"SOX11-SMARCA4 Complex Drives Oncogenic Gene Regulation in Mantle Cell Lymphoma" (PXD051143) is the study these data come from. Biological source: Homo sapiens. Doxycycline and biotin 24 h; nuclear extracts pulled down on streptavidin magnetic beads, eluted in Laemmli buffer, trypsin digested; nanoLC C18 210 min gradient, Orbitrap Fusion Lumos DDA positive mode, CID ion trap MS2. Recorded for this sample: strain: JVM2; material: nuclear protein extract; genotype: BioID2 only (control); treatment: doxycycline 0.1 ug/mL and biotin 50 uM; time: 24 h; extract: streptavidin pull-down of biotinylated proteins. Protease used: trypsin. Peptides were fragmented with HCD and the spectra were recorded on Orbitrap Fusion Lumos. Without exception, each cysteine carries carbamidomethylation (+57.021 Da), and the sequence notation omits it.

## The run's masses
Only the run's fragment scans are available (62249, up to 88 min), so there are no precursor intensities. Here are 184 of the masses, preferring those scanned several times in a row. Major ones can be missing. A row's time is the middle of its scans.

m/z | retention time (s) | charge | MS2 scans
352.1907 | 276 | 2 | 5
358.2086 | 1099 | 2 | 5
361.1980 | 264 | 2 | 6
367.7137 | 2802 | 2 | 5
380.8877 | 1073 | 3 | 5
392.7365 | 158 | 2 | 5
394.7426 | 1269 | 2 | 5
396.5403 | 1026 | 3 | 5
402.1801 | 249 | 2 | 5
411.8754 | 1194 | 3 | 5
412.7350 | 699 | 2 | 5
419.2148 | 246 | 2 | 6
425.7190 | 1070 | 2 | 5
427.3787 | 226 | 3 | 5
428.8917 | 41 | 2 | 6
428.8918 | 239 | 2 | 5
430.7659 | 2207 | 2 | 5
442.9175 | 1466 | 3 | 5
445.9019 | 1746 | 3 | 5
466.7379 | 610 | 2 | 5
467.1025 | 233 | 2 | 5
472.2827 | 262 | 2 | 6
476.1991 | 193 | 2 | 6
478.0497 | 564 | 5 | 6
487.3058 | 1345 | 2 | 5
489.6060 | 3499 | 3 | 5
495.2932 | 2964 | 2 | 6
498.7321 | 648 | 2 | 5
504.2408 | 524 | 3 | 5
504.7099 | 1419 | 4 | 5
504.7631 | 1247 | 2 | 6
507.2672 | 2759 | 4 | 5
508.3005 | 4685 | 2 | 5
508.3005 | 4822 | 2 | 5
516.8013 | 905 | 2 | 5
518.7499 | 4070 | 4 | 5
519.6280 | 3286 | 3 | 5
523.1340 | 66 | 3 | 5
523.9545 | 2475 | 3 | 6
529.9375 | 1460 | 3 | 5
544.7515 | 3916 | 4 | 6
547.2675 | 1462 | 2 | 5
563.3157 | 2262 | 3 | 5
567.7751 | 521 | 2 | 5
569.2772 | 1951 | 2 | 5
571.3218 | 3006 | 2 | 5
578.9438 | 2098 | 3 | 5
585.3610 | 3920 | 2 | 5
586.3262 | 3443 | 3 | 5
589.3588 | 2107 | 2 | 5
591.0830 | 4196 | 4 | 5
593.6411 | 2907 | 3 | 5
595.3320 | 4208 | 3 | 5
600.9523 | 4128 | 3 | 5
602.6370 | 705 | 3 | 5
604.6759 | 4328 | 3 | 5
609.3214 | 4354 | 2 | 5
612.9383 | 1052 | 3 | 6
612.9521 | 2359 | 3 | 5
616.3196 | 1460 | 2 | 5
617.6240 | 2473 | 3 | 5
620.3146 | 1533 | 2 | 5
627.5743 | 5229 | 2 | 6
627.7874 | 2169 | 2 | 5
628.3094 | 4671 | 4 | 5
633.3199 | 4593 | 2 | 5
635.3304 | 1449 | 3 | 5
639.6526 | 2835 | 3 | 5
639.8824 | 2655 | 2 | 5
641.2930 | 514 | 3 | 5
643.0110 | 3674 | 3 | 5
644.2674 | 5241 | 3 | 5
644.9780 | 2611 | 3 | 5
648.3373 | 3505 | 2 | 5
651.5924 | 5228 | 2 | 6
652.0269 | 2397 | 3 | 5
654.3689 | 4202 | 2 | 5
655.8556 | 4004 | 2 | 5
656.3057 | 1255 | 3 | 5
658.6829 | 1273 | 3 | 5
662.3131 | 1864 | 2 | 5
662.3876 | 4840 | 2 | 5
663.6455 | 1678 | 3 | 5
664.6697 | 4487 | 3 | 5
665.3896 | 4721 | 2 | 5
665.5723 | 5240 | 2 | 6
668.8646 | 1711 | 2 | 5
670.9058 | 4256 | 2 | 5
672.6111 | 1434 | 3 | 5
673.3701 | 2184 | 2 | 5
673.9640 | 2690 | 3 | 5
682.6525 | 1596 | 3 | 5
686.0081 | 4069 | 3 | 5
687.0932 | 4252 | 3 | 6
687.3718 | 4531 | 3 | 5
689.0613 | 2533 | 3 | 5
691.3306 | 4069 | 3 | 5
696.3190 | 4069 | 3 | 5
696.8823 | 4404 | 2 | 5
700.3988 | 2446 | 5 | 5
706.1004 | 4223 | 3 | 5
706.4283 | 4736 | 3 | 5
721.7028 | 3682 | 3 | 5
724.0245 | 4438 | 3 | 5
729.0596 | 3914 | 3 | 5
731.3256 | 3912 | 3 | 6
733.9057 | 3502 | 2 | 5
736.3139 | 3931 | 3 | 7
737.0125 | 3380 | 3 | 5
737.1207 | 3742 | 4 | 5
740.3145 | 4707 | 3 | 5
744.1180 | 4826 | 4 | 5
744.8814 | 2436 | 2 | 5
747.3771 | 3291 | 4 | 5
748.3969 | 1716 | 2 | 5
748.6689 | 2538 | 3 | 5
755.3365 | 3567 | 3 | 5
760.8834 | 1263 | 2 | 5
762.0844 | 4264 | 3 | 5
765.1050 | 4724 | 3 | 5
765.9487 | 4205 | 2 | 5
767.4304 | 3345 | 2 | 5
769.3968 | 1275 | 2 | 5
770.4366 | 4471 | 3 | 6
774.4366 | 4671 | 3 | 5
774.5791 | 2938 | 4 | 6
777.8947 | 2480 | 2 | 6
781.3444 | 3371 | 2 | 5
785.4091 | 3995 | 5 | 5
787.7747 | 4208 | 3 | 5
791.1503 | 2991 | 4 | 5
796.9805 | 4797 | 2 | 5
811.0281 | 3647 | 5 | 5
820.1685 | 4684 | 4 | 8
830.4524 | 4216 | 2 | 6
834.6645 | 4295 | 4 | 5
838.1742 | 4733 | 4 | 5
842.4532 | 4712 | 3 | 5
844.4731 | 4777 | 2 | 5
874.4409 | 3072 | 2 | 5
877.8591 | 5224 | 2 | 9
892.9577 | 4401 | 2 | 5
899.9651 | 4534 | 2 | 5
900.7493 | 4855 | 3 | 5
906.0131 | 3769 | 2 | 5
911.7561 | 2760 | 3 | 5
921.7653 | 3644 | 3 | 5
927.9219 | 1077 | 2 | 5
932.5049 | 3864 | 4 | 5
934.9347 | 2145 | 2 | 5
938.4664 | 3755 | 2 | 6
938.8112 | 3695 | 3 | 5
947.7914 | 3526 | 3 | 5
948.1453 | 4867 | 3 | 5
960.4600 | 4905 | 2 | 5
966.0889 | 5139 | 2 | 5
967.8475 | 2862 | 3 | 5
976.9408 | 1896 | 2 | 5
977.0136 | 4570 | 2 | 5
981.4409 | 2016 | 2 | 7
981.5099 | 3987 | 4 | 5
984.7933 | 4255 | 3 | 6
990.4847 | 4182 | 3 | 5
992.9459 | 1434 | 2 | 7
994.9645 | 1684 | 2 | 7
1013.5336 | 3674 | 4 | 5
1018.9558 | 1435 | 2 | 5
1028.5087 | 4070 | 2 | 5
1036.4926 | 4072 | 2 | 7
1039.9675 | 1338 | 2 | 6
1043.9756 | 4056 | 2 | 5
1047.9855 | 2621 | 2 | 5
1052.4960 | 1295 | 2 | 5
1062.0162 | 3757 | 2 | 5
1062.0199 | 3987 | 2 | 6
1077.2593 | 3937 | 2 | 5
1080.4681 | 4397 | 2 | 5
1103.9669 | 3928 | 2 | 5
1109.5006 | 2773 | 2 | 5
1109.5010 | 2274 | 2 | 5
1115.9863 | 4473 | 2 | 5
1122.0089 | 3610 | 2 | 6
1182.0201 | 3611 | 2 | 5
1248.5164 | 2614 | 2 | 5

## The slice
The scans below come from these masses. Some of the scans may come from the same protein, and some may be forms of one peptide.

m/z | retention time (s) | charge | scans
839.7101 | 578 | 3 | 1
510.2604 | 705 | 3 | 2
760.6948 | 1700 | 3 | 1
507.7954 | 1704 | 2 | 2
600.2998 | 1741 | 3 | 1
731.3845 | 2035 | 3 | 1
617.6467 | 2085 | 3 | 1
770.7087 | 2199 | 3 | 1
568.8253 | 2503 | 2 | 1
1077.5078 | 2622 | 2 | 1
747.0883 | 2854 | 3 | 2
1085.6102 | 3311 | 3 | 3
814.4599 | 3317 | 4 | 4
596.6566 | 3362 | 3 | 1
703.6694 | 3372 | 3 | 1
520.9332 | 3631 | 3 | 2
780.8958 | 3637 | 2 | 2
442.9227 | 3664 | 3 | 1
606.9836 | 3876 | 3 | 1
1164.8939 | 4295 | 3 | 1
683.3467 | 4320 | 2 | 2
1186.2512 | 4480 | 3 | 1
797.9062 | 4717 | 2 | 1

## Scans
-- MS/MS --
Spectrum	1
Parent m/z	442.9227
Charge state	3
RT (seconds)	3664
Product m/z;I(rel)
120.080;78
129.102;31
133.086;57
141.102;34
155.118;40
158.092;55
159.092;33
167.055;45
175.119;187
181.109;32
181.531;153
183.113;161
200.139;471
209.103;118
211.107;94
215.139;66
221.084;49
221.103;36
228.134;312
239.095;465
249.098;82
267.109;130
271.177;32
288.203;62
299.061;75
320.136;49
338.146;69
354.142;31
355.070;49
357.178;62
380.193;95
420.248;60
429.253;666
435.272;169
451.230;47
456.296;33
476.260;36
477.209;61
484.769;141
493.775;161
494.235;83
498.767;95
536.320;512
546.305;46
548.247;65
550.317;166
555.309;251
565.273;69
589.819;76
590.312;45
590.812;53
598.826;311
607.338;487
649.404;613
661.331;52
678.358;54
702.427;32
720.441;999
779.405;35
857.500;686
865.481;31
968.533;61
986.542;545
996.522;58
Plausible peptides:
  INIEHALTFLR (99%)
Annotated peaks:
120.080,imm(F)
158.092,y1-NH3
175.119,y1
181.109,int(HA-CO)
200.139,a2
209.103,int(HA)
211.107,b2-NH3
215.139,int(LT)
228.134,b2
249.098,int(EH-H2O)
267.109,int(EH)
271.177,y2-NH3
288.203,y2
320.136,int(EHA-H2O)
338.146,int(EHA)
357.178,int(NIE)
380.193,int(IEH)
420.248,y7-H2O++
429.253,y7++
435.272,y3
451.230,int(IEHA)
484.769,y8-H2O++
493.775,y8++
494.235,int(NIEH)
536.320,y4
550.317,y9++
598.826,y10-NH3++
607.338,y10++
649.404,y5
661.331,b6-NH3
678.358,b6
702.427,y6-H2O
720.441,y6
857.500,y7
968.533,y8-H2O
986.542,y8

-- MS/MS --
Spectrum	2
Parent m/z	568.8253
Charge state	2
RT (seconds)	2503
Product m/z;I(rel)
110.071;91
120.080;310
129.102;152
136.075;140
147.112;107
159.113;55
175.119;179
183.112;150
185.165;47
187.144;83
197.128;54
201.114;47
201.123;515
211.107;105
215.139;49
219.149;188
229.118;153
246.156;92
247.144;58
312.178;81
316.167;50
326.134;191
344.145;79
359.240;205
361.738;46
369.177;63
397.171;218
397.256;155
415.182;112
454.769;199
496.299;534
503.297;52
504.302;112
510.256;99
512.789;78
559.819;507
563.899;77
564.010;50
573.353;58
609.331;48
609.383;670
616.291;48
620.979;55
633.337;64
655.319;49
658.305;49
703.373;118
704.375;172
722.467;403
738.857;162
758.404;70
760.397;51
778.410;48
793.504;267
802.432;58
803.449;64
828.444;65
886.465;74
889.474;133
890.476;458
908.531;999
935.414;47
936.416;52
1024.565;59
Plausible peptides:
  EVDALLHLAR (99%)
Annotated peaks:
110.071,imm(H)
175.119,y1
201.123,a2
211.107,b2-H2O
229.118,b2
246.156,y2
326.134,b3-H2O
344.145,b3
359.240,y3
361.738,y6++
397.171,b4-H2O
397.256,y7++
415.182,b4
454.769,y8++
496.299,y4
504.302,y9++
510.256,b5-H2O
559.819,prec-H2O++
609.383,y5
722.467,y6
760.397,b7-H2O
778.410,b7
793.504,y7
908.531,y8

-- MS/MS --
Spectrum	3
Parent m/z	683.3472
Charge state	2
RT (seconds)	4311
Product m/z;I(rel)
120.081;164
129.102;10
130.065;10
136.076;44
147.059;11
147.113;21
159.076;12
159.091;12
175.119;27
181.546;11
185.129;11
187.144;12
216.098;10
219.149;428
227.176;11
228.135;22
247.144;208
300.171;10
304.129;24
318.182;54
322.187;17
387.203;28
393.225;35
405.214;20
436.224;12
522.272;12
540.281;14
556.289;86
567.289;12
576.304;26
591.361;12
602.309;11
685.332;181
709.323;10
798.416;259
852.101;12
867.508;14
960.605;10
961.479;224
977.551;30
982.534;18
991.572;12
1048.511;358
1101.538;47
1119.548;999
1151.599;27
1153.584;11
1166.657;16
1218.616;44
Plausible peptides:
  FVASYLEYAFR (99%)
Annotated peaks:
120.081,imm(F)
136.076,imm(Y)
159.076,int(AS)
175.119,y1
219.149,a2
247.144,b2
300.171,b3-H2O
318.182,b3
322.187,y2
387.203,b4-H2O
393.225,y3
405.214,b4
556.289,y4
685.332,y5
798.416,y6
961.479,y7
1048.511,y8
1101.538,y9-H2O
1119.548,y9
1218.616,y10

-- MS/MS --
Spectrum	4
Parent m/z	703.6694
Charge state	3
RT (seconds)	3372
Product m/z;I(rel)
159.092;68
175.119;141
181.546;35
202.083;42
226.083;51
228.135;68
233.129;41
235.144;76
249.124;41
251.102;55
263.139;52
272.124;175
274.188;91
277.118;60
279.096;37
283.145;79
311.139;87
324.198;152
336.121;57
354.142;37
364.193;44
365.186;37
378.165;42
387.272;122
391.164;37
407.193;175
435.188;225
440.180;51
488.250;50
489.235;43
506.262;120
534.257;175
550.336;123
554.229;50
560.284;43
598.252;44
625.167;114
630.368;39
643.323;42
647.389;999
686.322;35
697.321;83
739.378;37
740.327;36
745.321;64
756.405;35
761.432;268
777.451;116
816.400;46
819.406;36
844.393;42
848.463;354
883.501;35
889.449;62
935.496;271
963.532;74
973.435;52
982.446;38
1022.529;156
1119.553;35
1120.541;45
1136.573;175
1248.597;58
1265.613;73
Plausible peptides:
  VGDYVYFENSSSNPYLVR (99%)
Annotated peaks:
175.119,y1
202.083,int(NS)
235.144,int(YV-CO)
249.124,int(FE-CO)
251.102,int(DY-CO)
263.139,int(YV)
272.124,b3
274.188,y2
277.118,int(FE)
279.096,int(DY)
283.145,int(YF-CO)
311.139,int(YF)
324.198,y5++
336.121,int(GDY)
378.165,int(DYV)
387.272,y3
391.164,int(FEN)
407.193,a4
435.188,b4
440.180,int(YFE)
488.250,int(NPYL)
506.262,a5
534.257,b5
550.336,y4
554.229,int(YFEN)
630.368,y5-NH3
647.389,y5
697.321,b6
761.432,y6
816.400,a7
844.393,b7
848.463,y7
935.496,y8
973.435,b8
1022.529,y9
1119.553,y10-NH3
1136.573,y10
1248.597,y11-NH3
1265.613,y11

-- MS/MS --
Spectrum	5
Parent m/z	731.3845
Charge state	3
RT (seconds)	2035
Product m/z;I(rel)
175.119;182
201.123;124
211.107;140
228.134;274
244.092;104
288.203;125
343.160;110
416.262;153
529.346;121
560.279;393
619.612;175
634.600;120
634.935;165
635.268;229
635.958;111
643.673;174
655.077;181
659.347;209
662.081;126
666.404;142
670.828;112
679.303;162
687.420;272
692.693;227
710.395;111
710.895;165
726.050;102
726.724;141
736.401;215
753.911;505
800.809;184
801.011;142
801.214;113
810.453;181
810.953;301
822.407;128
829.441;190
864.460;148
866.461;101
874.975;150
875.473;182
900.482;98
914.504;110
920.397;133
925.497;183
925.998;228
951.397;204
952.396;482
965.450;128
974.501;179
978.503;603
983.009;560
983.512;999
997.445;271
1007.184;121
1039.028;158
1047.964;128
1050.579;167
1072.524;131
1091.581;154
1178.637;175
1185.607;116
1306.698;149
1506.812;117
Plausible peptides:
  VQDTEISLQQQQQHLQLR (99%)
Annotated peaks:
175.119,y1
211.107,b2-NH3
228.134,b2
288.203,y2
343.160,b3
416.262,y3
529.346,y4
666.404,y5
710.395,y11++
710.895,y11++ 13C
753.911,y12++
810.453,y13++
810.953,y13++ 13C
866.461,y14-NH3++
874.975,y14++
875.473,y14++ 13C
925.497,y15++
925.998,y15++ 13C
974.501,y16-NH3++
983.009,y16++
983.512,y16++ 13C
1050.579,y8
1178.637,y9
1306.698,y10
1506.812,y12

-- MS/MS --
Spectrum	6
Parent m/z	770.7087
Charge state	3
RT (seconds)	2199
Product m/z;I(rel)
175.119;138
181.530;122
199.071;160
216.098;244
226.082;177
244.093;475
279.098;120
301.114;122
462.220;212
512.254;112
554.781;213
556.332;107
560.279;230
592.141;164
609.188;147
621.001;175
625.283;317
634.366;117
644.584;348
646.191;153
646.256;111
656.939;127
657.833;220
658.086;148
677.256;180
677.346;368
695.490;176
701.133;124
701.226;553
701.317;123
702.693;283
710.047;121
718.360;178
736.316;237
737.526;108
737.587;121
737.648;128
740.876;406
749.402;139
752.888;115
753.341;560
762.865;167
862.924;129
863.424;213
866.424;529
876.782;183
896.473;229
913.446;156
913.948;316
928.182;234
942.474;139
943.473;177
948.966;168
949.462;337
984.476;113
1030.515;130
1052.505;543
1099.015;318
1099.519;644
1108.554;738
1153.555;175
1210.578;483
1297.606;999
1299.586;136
Plausible peptides:
  IGGDAATTVNNSTPDFGFGGQKR (90%)
Annotated peaks:
175.119,y1
554.781,y10++
749.402,y7
762.865,y14++
862.924,y16++
863.424,y16++ 13C
896.473,y8
913.446,y17++
913.948,y17++ 13C
948.966,y18++
949.462,y18++ 13C
984.476,y19++
1099.015,y22++
1099.519,y22++ 13C
1108.554,y10

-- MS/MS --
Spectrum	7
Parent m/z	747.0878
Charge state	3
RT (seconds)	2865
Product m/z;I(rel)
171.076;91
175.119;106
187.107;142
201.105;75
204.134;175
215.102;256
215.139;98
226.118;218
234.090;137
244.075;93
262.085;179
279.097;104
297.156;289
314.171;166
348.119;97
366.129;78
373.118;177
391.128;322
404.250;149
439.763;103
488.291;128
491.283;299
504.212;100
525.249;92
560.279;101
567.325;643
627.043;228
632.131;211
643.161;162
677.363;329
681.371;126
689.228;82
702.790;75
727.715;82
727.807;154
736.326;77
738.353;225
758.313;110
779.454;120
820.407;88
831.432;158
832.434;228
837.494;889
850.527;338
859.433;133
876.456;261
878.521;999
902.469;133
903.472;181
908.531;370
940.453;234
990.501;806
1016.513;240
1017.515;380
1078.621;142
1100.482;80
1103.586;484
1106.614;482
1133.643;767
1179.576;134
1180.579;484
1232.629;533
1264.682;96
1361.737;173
Plausible peptides:
  AAGR(+28.03)GIPAGVPMPQAPAGLAGPVR (35%)
Annotated peaks:
175.119,y1
226.118,int(PAG)
297.156,int(PQA)
439.763,b10++
488.291,b11++
525.249,int(PMPQA)
567.325,y12++
681.371,y14++
779.454,b9
837.494,y9
850.527,a10
878.521,b10
908.531,y10
1078.621,a12
1106.614,b12
1133.643,y12
1264.682,y13
1361.737,y14

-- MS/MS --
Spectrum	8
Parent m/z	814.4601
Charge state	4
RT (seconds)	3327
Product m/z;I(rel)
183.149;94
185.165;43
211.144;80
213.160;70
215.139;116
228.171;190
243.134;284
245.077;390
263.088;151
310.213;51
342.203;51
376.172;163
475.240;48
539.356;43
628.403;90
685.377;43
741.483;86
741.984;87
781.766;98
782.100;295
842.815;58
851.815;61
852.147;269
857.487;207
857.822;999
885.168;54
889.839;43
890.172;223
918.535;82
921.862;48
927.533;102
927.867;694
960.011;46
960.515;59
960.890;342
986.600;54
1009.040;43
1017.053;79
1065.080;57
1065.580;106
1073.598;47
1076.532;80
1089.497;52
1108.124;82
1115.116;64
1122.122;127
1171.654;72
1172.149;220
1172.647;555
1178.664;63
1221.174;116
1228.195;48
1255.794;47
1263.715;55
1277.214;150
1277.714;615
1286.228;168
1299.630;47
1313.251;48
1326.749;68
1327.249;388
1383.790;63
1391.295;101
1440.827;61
Plausible peptides:
  VKPTLIAVRPPVPLPAPSHPASTNEPIVLED (90%)
Annotated peaks:
211.144,b2-NH3
228.171,b2
245.077,y2-H2O
263.088,y2
376.172,y3
475.240,y4
539.356,b5
685.377,y6
741.483,b14++
741.984,b14++ 13C
857.487,b25+++
889.839,b26+++
927.533,b27+++
1277.214,b25-NH3++

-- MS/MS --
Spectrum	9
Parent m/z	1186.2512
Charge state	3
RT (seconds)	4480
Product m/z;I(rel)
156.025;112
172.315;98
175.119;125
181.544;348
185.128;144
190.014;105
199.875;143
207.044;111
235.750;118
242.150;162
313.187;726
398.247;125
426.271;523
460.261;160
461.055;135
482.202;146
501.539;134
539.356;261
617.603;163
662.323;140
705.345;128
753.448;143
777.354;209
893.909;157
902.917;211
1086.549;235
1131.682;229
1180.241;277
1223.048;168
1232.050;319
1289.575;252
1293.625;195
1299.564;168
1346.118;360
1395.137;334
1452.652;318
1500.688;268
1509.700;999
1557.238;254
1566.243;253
Plausible peptides:
  ALQLILDVLN(+0.98)PETSEDENDRVVVTDDSDERR (55%)
  ALQLILDVLNPETSEDENDRVVVTDDSDERR via the M+1 peak (35%)
The 1 Da shift has two readings: isotope or deamidation.
Annotated peaks (best match):
175.119,y1
185.128,b2
242.150,int(LQ)
313.187,b3
426.271,b4
460.261,y3
539.356,b5
662.323,y5
777.354,y6
893.909,y15-H2O++
902.917,y15++
1180.241,prec-H2O+++
1223.048,y21-H2O++
1232.050,y21++
1289.575,y22++
1346.118,y23++
1500.688,y26-H2O++
1509.700,y26++
1557.238,y27-H2O++
1566.243,y27++

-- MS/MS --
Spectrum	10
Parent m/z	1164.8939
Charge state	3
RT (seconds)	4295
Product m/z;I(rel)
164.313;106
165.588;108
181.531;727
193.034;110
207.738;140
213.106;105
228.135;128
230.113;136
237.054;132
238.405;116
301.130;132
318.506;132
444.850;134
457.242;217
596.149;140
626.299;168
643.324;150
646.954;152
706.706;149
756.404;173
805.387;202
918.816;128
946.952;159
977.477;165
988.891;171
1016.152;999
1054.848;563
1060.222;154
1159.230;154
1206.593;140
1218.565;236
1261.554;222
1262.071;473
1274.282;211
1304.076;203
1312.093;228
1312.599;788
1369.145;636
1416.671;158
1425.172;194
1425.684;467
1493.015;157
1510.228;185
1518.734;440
Plausible peptides: unknown

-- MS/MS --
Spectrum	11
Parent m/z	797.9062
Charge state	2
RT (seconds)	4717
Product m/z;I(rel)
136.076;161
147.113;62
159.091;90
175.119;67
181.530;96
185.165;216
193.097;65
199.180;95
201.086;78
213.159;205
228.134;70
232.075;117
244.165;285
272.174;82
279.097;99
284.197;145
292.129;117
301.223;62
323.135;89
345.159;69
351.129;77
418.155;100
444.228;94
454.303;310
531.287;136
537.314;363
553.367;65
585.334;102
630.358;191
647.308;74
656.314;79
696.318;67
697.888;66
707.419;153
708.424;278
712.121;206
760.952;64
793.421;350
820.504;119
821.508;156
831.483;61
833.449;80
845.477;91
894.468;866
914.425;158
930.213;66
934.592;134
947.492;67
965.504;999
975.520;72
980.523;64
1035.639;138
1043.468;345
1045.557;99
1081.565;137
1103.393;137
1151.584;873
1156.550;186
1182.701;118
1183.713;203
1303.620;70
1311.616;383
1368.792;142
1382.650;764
Plausible peptides:
  VLACWATYVENLR (99%)
Annotated peaks:
136.076,imm(Y)
159.091,imm(W)
175.119,y1
185.165,a2
213.159,b2
228.134,int(NL)
232.075,int(AC)
284.197,b3
345.159,int(LAC)
418.155,int(ACW)
444.228,b4
531.287,y4
630.358,y5
647.308,y10-H2O++
656.314,y10++
793.421,y6
894.468,y7
947.492,y8-H2O
965.504,y8
1151.584,y9
1311.616,y10
1382.650,y11

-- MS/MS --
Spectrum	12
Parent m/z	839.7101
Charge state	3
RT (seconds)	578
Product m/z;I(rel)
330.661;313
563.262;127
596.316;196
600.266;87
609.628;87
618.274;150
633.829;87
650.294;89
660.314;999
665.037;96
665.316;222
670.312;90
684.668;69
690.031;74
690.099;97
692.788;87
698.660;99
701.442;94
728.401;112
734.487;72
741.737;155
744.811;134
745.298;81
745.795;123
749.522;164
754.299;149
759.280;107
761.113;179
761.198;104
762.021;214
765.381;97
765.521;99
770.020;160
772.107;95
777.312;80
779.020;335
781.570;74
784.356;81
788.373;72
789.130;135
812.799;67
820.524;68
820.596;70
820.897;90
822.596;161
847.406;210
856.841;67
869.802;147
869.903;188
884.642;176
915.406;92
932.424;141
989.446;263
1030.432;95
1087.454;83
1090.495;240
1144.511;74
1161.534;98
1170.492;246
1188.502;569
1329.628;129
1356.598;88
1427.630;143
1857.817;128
Plausible peptides:
  KSEDGTPAEDGTPAATGGSQPPSM(+15.99)GR (90%)
Annotated peaks:
330.661,y6++
563.262,y5
596.316,y6-CH4SO
600.266,b6-H2O
618.274,b6
660.314,y6
665.316,y14++
784.356,b17-H2O++
788.373,y7
915.406,b9
932.424,y9
989.446,y10
1030.432,b10
1087.454,b11
1090.495,y11
1144.511,y12-NH3
1161.534,y12
1170.492,b12-H2O
1188.502,b12
1329.628,y14
1356.598,b14
1427.630,b15
1857.817,b20

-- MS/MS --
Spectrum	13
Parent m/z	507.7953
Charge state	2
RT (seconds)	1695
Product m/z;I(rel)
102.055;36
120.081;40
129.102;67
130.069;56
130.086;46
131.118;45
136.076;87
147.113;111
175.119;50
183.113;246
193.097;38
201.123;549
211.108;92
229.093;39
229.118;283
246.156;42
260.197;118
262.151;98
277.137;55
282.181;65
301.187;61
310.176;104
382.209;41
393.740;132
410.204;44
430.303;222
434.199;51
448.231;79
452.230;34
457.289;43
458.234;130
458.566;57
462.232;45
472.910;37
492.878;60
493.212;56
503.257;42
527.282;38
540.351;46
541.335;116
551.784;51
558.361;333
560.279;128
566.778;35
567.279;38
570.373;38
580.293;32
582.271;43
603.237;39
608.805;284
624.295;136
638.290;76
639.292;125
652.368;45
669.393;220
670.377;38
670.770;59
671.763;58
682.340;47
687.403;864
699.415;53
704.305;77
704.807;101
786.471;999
Plausible peptides:
  EVVEQGLLK (99%)
Annotated peaks:
102.055,a1
129.102,y1-H2O
130.086,y1-NH3
147.113,y1
201.123,a2
211.108,b2-H2O
229.118,b2
260.197,y2
310.176,b3-H2O
393.740,y7++
430.303,y4
541.335,y5-NH3
558.361,y5
567.279,b5-H2O
624.295,b6-H2O
669.393,y6-H2O
670.377,y6-NH3
687.403,y6
786.471,y7

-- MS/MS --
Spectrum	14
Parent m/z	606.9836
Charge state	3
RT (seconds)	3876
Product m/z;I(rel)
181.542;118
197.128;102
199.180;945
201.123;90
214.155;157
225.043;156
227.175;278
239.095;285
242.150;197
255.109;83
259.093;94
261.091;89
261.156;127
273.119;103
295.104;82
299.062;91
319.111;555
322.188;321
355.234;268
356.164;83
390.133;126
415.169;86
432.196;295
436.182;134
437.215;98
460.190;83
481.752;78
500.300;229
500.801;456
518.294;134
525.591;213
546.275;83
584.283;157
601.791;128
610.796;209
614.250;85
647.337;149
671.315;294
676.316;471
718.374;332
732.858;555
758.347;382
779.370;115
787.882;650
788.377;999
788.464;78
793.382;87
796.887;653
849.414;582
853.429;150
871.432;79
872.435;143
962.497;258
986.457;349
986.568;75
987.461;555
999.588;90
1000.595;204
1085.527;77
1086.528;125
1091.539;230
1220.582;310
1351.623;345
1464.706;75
Plausible peptides:
  LIQLMEEIMAEKENK (99%)
Annotated peaks:
199.180,a2
214.155,int(IQ-CO)
227.175,b2
242.150,int(IQ)
259.093,int(EE)
261.091,int(ME)
261.156,y2
355.234,b3
390.133,int(MEE)
481.752,y8++
518.294,y4
546.275,y9++
601.791,y10-H2O++
610.796,y10++
647.337,y5
676.316,y11++
718.374,y6
732.858,y12++
787.882,y13-H2O++
788.377,y13-NH3++
796.887,y13++
849.414,y7
853.429,y14++
962.497,y8
1091.539,y9
1220.582,y10
1351.623,y11
1464.706,y12

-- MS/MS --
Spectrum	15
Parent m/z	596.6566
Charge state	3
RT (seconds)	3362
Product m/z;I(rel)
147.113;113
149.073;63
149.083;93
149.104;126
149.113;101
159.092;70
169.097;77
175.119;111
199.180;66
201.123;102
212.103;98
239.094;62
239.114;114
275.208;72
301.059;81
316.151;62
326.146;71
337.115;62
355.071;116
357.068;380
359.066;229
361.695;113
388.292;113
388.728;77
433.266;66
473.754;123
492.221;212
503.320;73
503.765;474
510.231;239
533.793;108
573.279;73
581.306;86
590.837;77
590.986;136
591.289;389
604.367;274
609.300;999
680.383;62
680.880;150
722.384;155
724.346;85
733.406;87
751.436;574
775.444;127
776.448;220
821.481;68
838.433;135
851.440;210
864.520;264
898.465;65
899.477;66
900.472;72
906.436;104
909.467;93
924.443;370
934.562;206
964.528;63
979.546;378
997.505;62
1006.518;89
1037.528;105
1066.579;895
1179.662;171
Plausible peptides:
  HTSPSVISDLFTDIKK (99%)
Annotated peaks:
147.113,y1
201.123,int(IS)
212.103,b4++
239.114,b2
275.208,y2
316.151,int(ISD)
326.146,b3
361.695,b7++
388.292,y3
492.221,b5-H2O
503.320,y4
510.231,b5
533.793,y9++
581.306,a6
590.986,prec-NH3+++
591.289,b6-H2O
604.367,y5
609.300,b6
722.384,b7
751.436,y6
864.520,y7
906.436,b9-H2O
924.443,b9
979.546,y8
1037.528,b10
1066.579,y9
1179.662,y10

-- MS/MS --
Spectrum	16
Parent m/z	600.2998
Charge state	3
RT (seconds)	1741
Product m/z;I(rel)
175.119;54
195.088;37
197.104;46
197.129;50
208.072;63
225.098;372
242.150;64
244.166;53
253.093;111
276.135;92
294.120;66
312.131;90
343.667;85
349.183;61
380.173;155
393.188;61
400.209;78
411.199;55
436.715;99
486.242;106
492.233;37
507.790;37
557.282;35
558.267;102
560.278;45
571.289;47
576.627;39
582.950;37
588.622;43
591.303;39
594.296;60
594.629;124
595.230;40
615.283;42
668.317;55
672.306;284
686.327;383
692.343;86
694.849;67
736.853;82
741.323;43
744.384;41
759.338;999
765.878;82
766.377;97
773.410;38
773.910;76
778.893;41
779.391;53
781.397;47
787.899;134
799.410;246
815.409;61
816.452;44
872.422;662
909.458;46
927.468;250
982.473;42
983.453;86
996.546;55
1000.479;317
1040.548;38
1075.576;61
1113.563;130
Plausible peptides:
  SHSVFQLQISGEHSSR (99%)
Annotated peaks:
175.119,y1
197.104,a2
225.098,b2
242.150,int(QL)
276.135,int(FQ)
294.120,b3-H2O
312.131,b3
343.667,b6++
349.183,y3
380.173,y7++
393.188,b4-H2O
400.209,b7++
411.199,b4
436.715,y8++
486.242,y4
492.233,y9-NH3++
557.282,y10++
558.267,b5
571.289,y15+++
594.296,prec-H2O+++
594.629,prec-NH3+++
615.283,y5
668.317,b6-H2O
672.306,y6
686.327,b6
694.849,y12++
741.323,y7-H2O
744.384,y13++
759.338,y7
778.893,y14-H2O++
779.391,y14-NH3++
781.397,b7-H2O
787.899,y14++
799.410,b7
872.422,y8
909.458,b8-H2O
927.468,b8
982.473,y9-H2O
983.453,y9-NH3
1000.479,y9
1040.548,b9
1113.563,y10

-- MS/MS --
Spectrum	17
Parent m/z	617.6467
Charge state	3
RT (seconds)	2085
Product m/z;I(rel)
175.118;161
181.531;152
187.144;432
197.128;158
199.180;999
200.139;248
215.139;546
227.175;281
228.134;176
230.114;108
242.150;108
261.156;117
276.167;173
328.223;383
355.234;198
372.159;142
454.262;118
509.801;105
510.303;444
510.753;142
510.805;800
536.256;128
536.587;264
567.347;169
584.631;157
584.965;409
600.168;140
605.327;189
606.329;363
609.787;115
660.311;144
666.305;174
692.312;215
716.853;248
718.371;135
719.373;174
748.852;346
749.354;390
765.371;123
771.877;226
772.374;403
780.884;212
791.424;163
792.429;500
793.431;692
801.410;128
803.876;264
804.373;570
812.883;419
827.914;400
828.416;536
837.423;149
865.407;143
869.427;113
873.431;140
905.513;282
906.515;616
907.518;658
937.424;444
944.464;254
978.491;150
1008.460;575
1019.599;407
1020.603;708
Against scan 14, this peptide measures about 31.99 Da heavier. Recurring here: that scan's b2, b3, y2 and y6. Moved by the same mass, divided by the ion's charge: scan 14's y11++ to 692.312, y12++ to 748.852, y13++ to 812.883, y14++ to 869.427.
Plausible peptides:
  LIQLM(+15.99)EEIM(+15.99)AEKENK (99%)
Annotated peaks:
199.180,a2
227.175,b2
261.156,y2
355.234,b3
609.787,y10-H2O++
660.311,y11-CH4SO++
692.312,y11++
716.853,y12-CH4SO++
718.371,y6
748.852,y12++
749.354,y12++ 13C
780.884,y13-CH4SO++
801.410,y7-CH4SO
803.876,y13-H2O++
804.373,y13-NH3++
812.883,y13++
837.423,y14-CH4SO++
865.407,y7
869.427,y14++
873.431,b7
978.491,y8

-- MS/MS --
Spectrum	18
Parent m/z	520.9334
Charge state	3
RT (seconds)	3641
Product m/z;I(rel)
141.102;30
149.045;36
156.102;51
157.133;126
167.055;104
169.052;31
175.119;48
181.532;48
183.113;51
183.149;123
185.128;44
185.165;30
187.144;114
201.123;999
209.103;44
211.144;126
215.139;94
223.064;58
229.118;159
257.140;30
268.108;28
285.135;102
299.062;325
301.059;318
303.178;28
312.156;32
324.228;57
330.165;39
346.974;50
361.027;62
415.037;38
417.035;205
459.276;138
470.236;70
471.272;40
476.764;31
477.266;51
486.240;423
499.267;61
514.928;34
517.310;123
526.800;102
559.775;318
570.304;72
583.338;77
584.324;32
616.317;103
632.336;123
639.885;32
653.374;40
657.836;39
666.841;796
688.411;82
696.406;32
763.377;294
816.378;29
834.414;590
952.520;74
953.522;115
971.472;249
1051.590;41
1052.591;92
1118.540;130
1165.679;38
Plausible peptides:
  DITLFHAMDTLQR (99%)
Annotated peaks:
175.119,y1
187.144,int(IT-CO)
201.123,a2
209.103,int(HA)
215.139,int(IT)
229.118,b2
257.140,int(FH-CO)
285.135,int(FH)
303.178,y2
312.156,b3-H2O
330.165,b3
486.240,y8++
499.267,int(TLFH)
514.928,prec-H2O+++
517.310,y4
559.775,y9++
616.317,y10++
632.336,y5
657.836,y11-H2O++
666.841,y11++
763.377,y6
834.414,y7
971.472,y8
1118.540,y9
Probably co-isolated: ALPLIVGAQLIHADK (3+), giving b2 185.128, y4 470.236, y6 696.406, y9 952.520, y10 1051.590

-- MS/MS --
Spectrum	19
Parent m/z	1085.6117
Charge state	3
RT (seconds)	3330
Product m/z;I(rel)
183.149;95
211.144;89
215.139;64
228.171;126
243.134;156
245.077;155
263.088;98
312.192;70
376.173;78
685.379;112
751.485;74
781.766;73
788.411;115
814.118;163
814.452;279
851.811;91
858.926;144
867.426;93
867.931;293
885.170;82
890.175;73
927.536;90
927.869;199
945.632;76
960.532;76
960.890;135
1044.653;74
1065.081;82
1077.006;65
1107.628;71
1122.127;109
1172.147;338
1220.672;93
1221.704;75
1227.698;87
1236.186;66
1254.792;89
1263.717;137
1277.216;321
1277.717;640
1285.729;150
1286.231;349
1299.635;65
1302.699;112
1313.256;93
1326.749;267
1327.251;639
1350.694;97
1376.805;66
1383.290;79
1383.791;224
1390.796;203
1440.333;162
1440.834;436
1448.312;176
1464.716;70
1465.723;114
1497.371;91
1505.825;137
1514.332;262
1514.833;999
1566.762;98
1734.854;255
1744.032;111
The same neutral mass as scan 8, at another charge and at about the same time. Shared peaks include that scan's b2, y2, y3 and y6.
Plausible peptides:
  VKPTLIAVRPPVPLPAPSHPASTNEPIVLED (60%)
Annotated peaks:
211.144,b2-NH3
228.171,b2
245.077,y2-H2O
263.088,y2
376.173,y3
685.379,y6
1254.792,b12-NH3
1277.216,b25-NH3++
1277.717,b25-NH3++ 13C
1285.729,b25++
1286.231,b25++ 13C
1390.796,b27++
1440.333,b28++
1440.834,b28++ 13C
1505.825,y29-NH3++
1514.332,y29++

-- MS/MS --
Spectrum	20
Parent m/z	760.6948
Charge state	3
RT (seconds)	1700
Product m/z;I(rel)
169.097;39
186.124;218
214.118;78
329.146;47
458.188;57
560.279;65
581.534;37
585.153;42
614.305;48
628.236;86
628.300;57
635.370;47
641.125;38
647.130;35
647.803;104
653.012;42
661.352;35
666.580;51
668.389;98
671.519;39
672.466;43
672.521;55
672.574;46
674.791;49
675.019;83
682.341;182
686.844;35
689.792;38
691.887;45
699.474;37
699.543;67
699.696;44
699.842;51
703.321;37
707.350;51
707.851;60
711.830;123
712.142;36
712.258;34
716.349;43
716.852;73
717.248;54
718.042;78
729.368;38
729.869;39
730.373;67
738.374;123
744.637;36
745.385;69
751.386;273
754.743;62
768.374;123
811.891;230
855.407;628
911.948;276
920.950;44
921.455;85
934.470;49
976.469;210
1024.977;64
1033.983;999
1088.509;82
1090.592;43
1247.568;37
Plausible peptides:
  NVDELSSLQSSADTSSSRPGSR (90%)
Annotated peaks:
186.124,a2
214.118,b2
329.146,b3
458.188,b4
647.803,y13++
703.321,y14-NH3++
711.830,y14++
729.368,y7-NH3
768.374,y15++
811.891,y16++
855.407,y17++
911.948,y18++
934.470,y9
976.469,y19++
1024.977,y20-H2O++
1033.983,y20++

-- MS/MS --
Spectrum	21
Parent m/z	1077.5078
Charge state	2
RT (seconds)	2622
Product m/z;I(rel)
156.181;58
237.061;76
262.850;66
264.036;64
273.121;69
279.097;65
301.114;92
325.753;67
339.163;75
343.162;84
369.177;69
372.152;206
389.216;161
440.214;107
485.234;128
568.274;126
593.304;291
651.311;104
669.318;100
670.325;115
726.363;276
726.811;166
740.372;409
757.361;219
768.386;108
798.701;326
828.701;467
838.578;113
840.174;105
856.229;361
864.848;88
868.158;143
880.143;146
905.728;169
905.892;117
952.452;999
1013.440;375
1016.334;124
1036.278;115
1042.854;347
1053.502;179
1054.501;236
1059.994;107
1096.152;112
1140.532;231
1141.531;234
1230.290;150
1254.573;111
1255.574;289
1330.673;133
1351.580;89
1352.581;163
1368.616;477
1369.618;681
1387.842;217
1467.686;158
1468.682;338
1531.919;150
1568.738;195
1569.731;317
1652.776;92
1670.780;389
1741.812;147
Against scan 6, the neutral mass is about 156.10 Da lighter. Shifted by that mass: scan 6's y7 to 593.304 (y6 here), y8 to 740.372 (y7 here), y10 to 952.452 (y9 here).
Plausible peptides:
  IGGDAATTVNNSTPDFGFGGQK (99%)
Annotated peaks:
301.114,int(GGDA)
343.162,b4
389.216,y4
485.234,b6
568.274,b7-H2O
593.304,y6
669.318,b8-H2O
740.372,y7
768.386,b9-H2O
952.452,y9
1053.502,y10
1054.501,y10 13C
1140.532,y11
1141.531,y11 13C
1254.573,y12
1351.580,y13-NH3
1368.616,y13
1369.618,y13 13C
1467.686,y14
1568.738,y15
1569.731,y15 13C

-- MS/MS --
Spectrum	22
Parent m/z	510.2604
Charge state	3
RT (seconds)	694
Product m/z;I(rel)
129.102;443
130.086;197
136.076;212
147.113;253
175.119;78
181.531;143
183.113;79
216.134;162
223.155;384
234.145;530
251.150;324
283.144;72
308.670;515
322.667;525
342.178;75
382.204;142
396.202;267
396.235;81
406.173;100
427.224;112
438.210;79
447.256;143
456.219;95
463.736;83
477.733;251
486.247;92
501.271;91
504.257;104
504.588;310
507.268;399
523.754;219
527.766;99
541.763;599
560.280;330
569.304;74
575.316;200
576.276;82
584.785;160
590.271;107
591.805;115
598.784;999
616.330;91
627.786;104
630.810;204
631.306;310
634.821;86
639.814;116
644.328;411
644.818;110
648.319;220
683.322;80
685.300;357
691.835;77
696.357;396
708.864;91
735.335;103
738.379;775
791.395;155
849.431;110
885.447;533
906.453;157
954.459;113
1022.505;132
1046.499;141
Plausible peptides:
  HIQQHFYQNVSK (99%)
Annotated peaks:
129.102,y1-H2O
130.086,y1-NH3
136.076,imm(Y)
147.113,y1
216.134,y2-H2O
223.155,a2
234.145,y2
251.150,b2
322.667,b5++
342.178,int(QNV)
396.202,b6++
406.173,int(YQN)
447.256,y4
477.733,b7++
504.257,prec-H2O+++
504.588,prec-NH3+++
507.268,b4
541.763,b8++
575.316,y5
590.271,b9-NH3++
598.784,b9++
616.330,a5
630.810,y10-H2O++
631.306,y10-NH3++
639.814,y10++
644.328,b5
648.319,b10++
683.322,b11-NH3++
691.835,b11++
696.357,y11++
738.379,y6
791.395,b6
885.447,y7
954.459,b7
1022.505,y8

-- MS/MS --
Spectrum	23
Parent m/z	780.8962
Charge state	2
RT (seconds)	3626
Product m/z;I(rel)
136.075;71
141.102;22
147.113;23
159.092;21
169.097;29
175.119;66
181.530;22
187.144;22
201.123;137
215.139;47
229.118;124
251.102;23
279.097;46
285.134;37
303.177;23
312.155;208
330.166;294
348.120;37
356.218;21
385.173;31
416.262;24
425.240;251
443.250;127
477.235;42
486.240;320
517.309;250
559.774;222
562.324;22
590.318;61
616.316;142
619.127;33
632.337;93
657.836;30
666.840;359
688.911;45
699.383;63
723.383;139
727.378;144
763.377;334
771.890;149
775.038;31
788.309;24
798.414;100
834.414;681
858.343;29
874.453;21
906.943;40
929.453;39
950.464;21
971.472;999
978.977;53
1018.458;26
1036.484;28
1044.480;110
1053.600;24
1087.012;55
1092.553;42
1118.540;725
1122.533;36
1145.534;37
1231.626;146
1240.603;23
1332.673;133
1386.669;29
The same neutral mass as scan 18, in a different charge state and at about the same time. The peaks in common include scan 18's y6, y7, y8, y8++, y9, y9++, y10++ and y11++.
Plausible peptides:
  DITLFHAMDTLQR (99%)
Annotated peaks:
175.119,y1
187.144,int(IT-CO)
201.123,a2
215.139,int(IT)
229.118,b2
285.134,int(FH)
303.177,y2
312.155,b3-H2O
330.166,b3
348.120,int(MDT)
416.262,y3
425.240,b4-H2O
443.250,b4
477.235,y8-H2O++
486.240,y8++
517.309,y4
559.774,y9++
562.324,a5
590.318,b5
616.316,y10++
632.337,y5
657.836,y11-H2O++
666.840,y11++
699.383,a6
723.383,y12++
727.378,b6
763.377,y6
771.890,prec-H2O++
798.414,b7
834.414,y7
929.453,b8
971.472,y8
1044.480,b9
1118.540,y9
1145.534,b10
1231.626,y10
1240.603,b11-H2O
1332.673,y11
1386.669,b12

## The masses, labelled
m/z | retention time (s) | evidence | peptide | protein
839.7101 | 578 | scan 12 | KSEDGTPAEDGTPAATGGSQPPSM(+15.99)GR | MYBBP1A
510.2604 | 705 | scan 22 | HIQQHFYQNVSK | ZNF592
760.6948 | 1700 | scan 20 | NVDELSSLQSSADTSSSRPGSR | ZNF592
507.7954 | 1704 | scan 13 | EVVEQGLLK | MYBBP1A
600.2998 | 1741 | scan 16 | SHSVFQLQISGEHSSR | KIFC1
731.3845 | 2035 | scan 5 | VQDTEISLQQQQQHLQLR | SYNE2
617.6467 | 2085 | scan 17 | LIQLM(+15.99)EEIM(+15.99)AEKENK | DDX17
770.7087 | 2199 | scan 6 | IGGDAATTVNNSTPDFGFGGQKR | KHSRP
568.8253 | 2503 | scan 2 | EVDALLHLAR | KIFC1
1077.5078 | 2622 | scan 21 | IGGDAATTVNNSTPDFGFGGQK | KHSRP
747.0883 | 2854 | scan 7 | AAGR(+28.03)GIPAGVPMPQAPAGLAGPVR (only a guess) | SNRPB, if the peptide is right
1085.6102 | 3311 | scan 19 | VKPTLIAVRPPVPLPAPSHPASTNEPIVLED (uncertain) | MTA2, if the peptide is right
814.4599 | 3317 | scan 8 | VKPTLIAVRPPVPLPAPSHPASTNEPIVLED | MTA2
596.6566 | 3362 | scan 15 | HTSPSVISDLFTDIKK | SYNE2
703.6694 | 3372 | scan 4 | VGDYVYFENSSSNPYLVR | MTA2
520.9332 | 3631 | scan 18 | DITLFHAMDTLQR | MTA2
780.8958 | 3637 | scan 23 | DITLFHAMDTLQR | MTA2
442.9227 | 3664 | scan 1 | INIEHALTFLR | SYNE2
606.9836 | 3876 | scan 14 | LIQLMEEIMAEKENK | DDX17
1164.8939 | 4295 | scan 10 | unlabelled | -
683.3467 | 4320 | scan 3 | FVASYLEYAFR | TOE1
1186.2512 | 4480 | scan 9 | ALQLILDVLN(+0.98)PETSEDENDRVVVTDDSDERR (uncertain) | MYBBP1A
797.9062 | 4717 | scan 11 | VLACWATYVENLR | SYNE2

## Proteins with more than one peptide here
- Scans 1, 5, 11 and 15: 4 peptides of Nesprin-2 (SYNE2, Q8WXH0). These scans cover residues 48-63, 92-102, 584-596 and 2635-2652 of its 6885 residues.
- Scans 2 and 16: 2 peptides of Kinesin-like protein KIFC1 (KIFC1, Q9BW19). These scans cover residues 512-521 and 538-553 of its 673 residues.
- Scans 4, 8, 18 and 23: 3 peptides of Metastasis-associated protein MTA2 (MTA2, O94776). These scans cover residues 8-25, 228-240 and 638-668 of its 668 residues. Scan 19 may belong here too.
- Scans 6 and 21: 2 peptides of Far upstream element-binding protein 2 (KHSRP, Q92945). These scans cover residues 88-110 of its 711 residues.
- Scans 9, 12 and 13: 3 peptides of Myb-binding protein 1A (MYBBP1A, Q9BQG0). These scans cover residues 287-295, 685-715 and 1185-1210 of its 1328 residues.
- Scans 20 and 22: 2 peptides of Zinc finger protein 592 (ZNF592, Q92610). These scans cover residues 875-886 and 920-941 of its 1267 residues.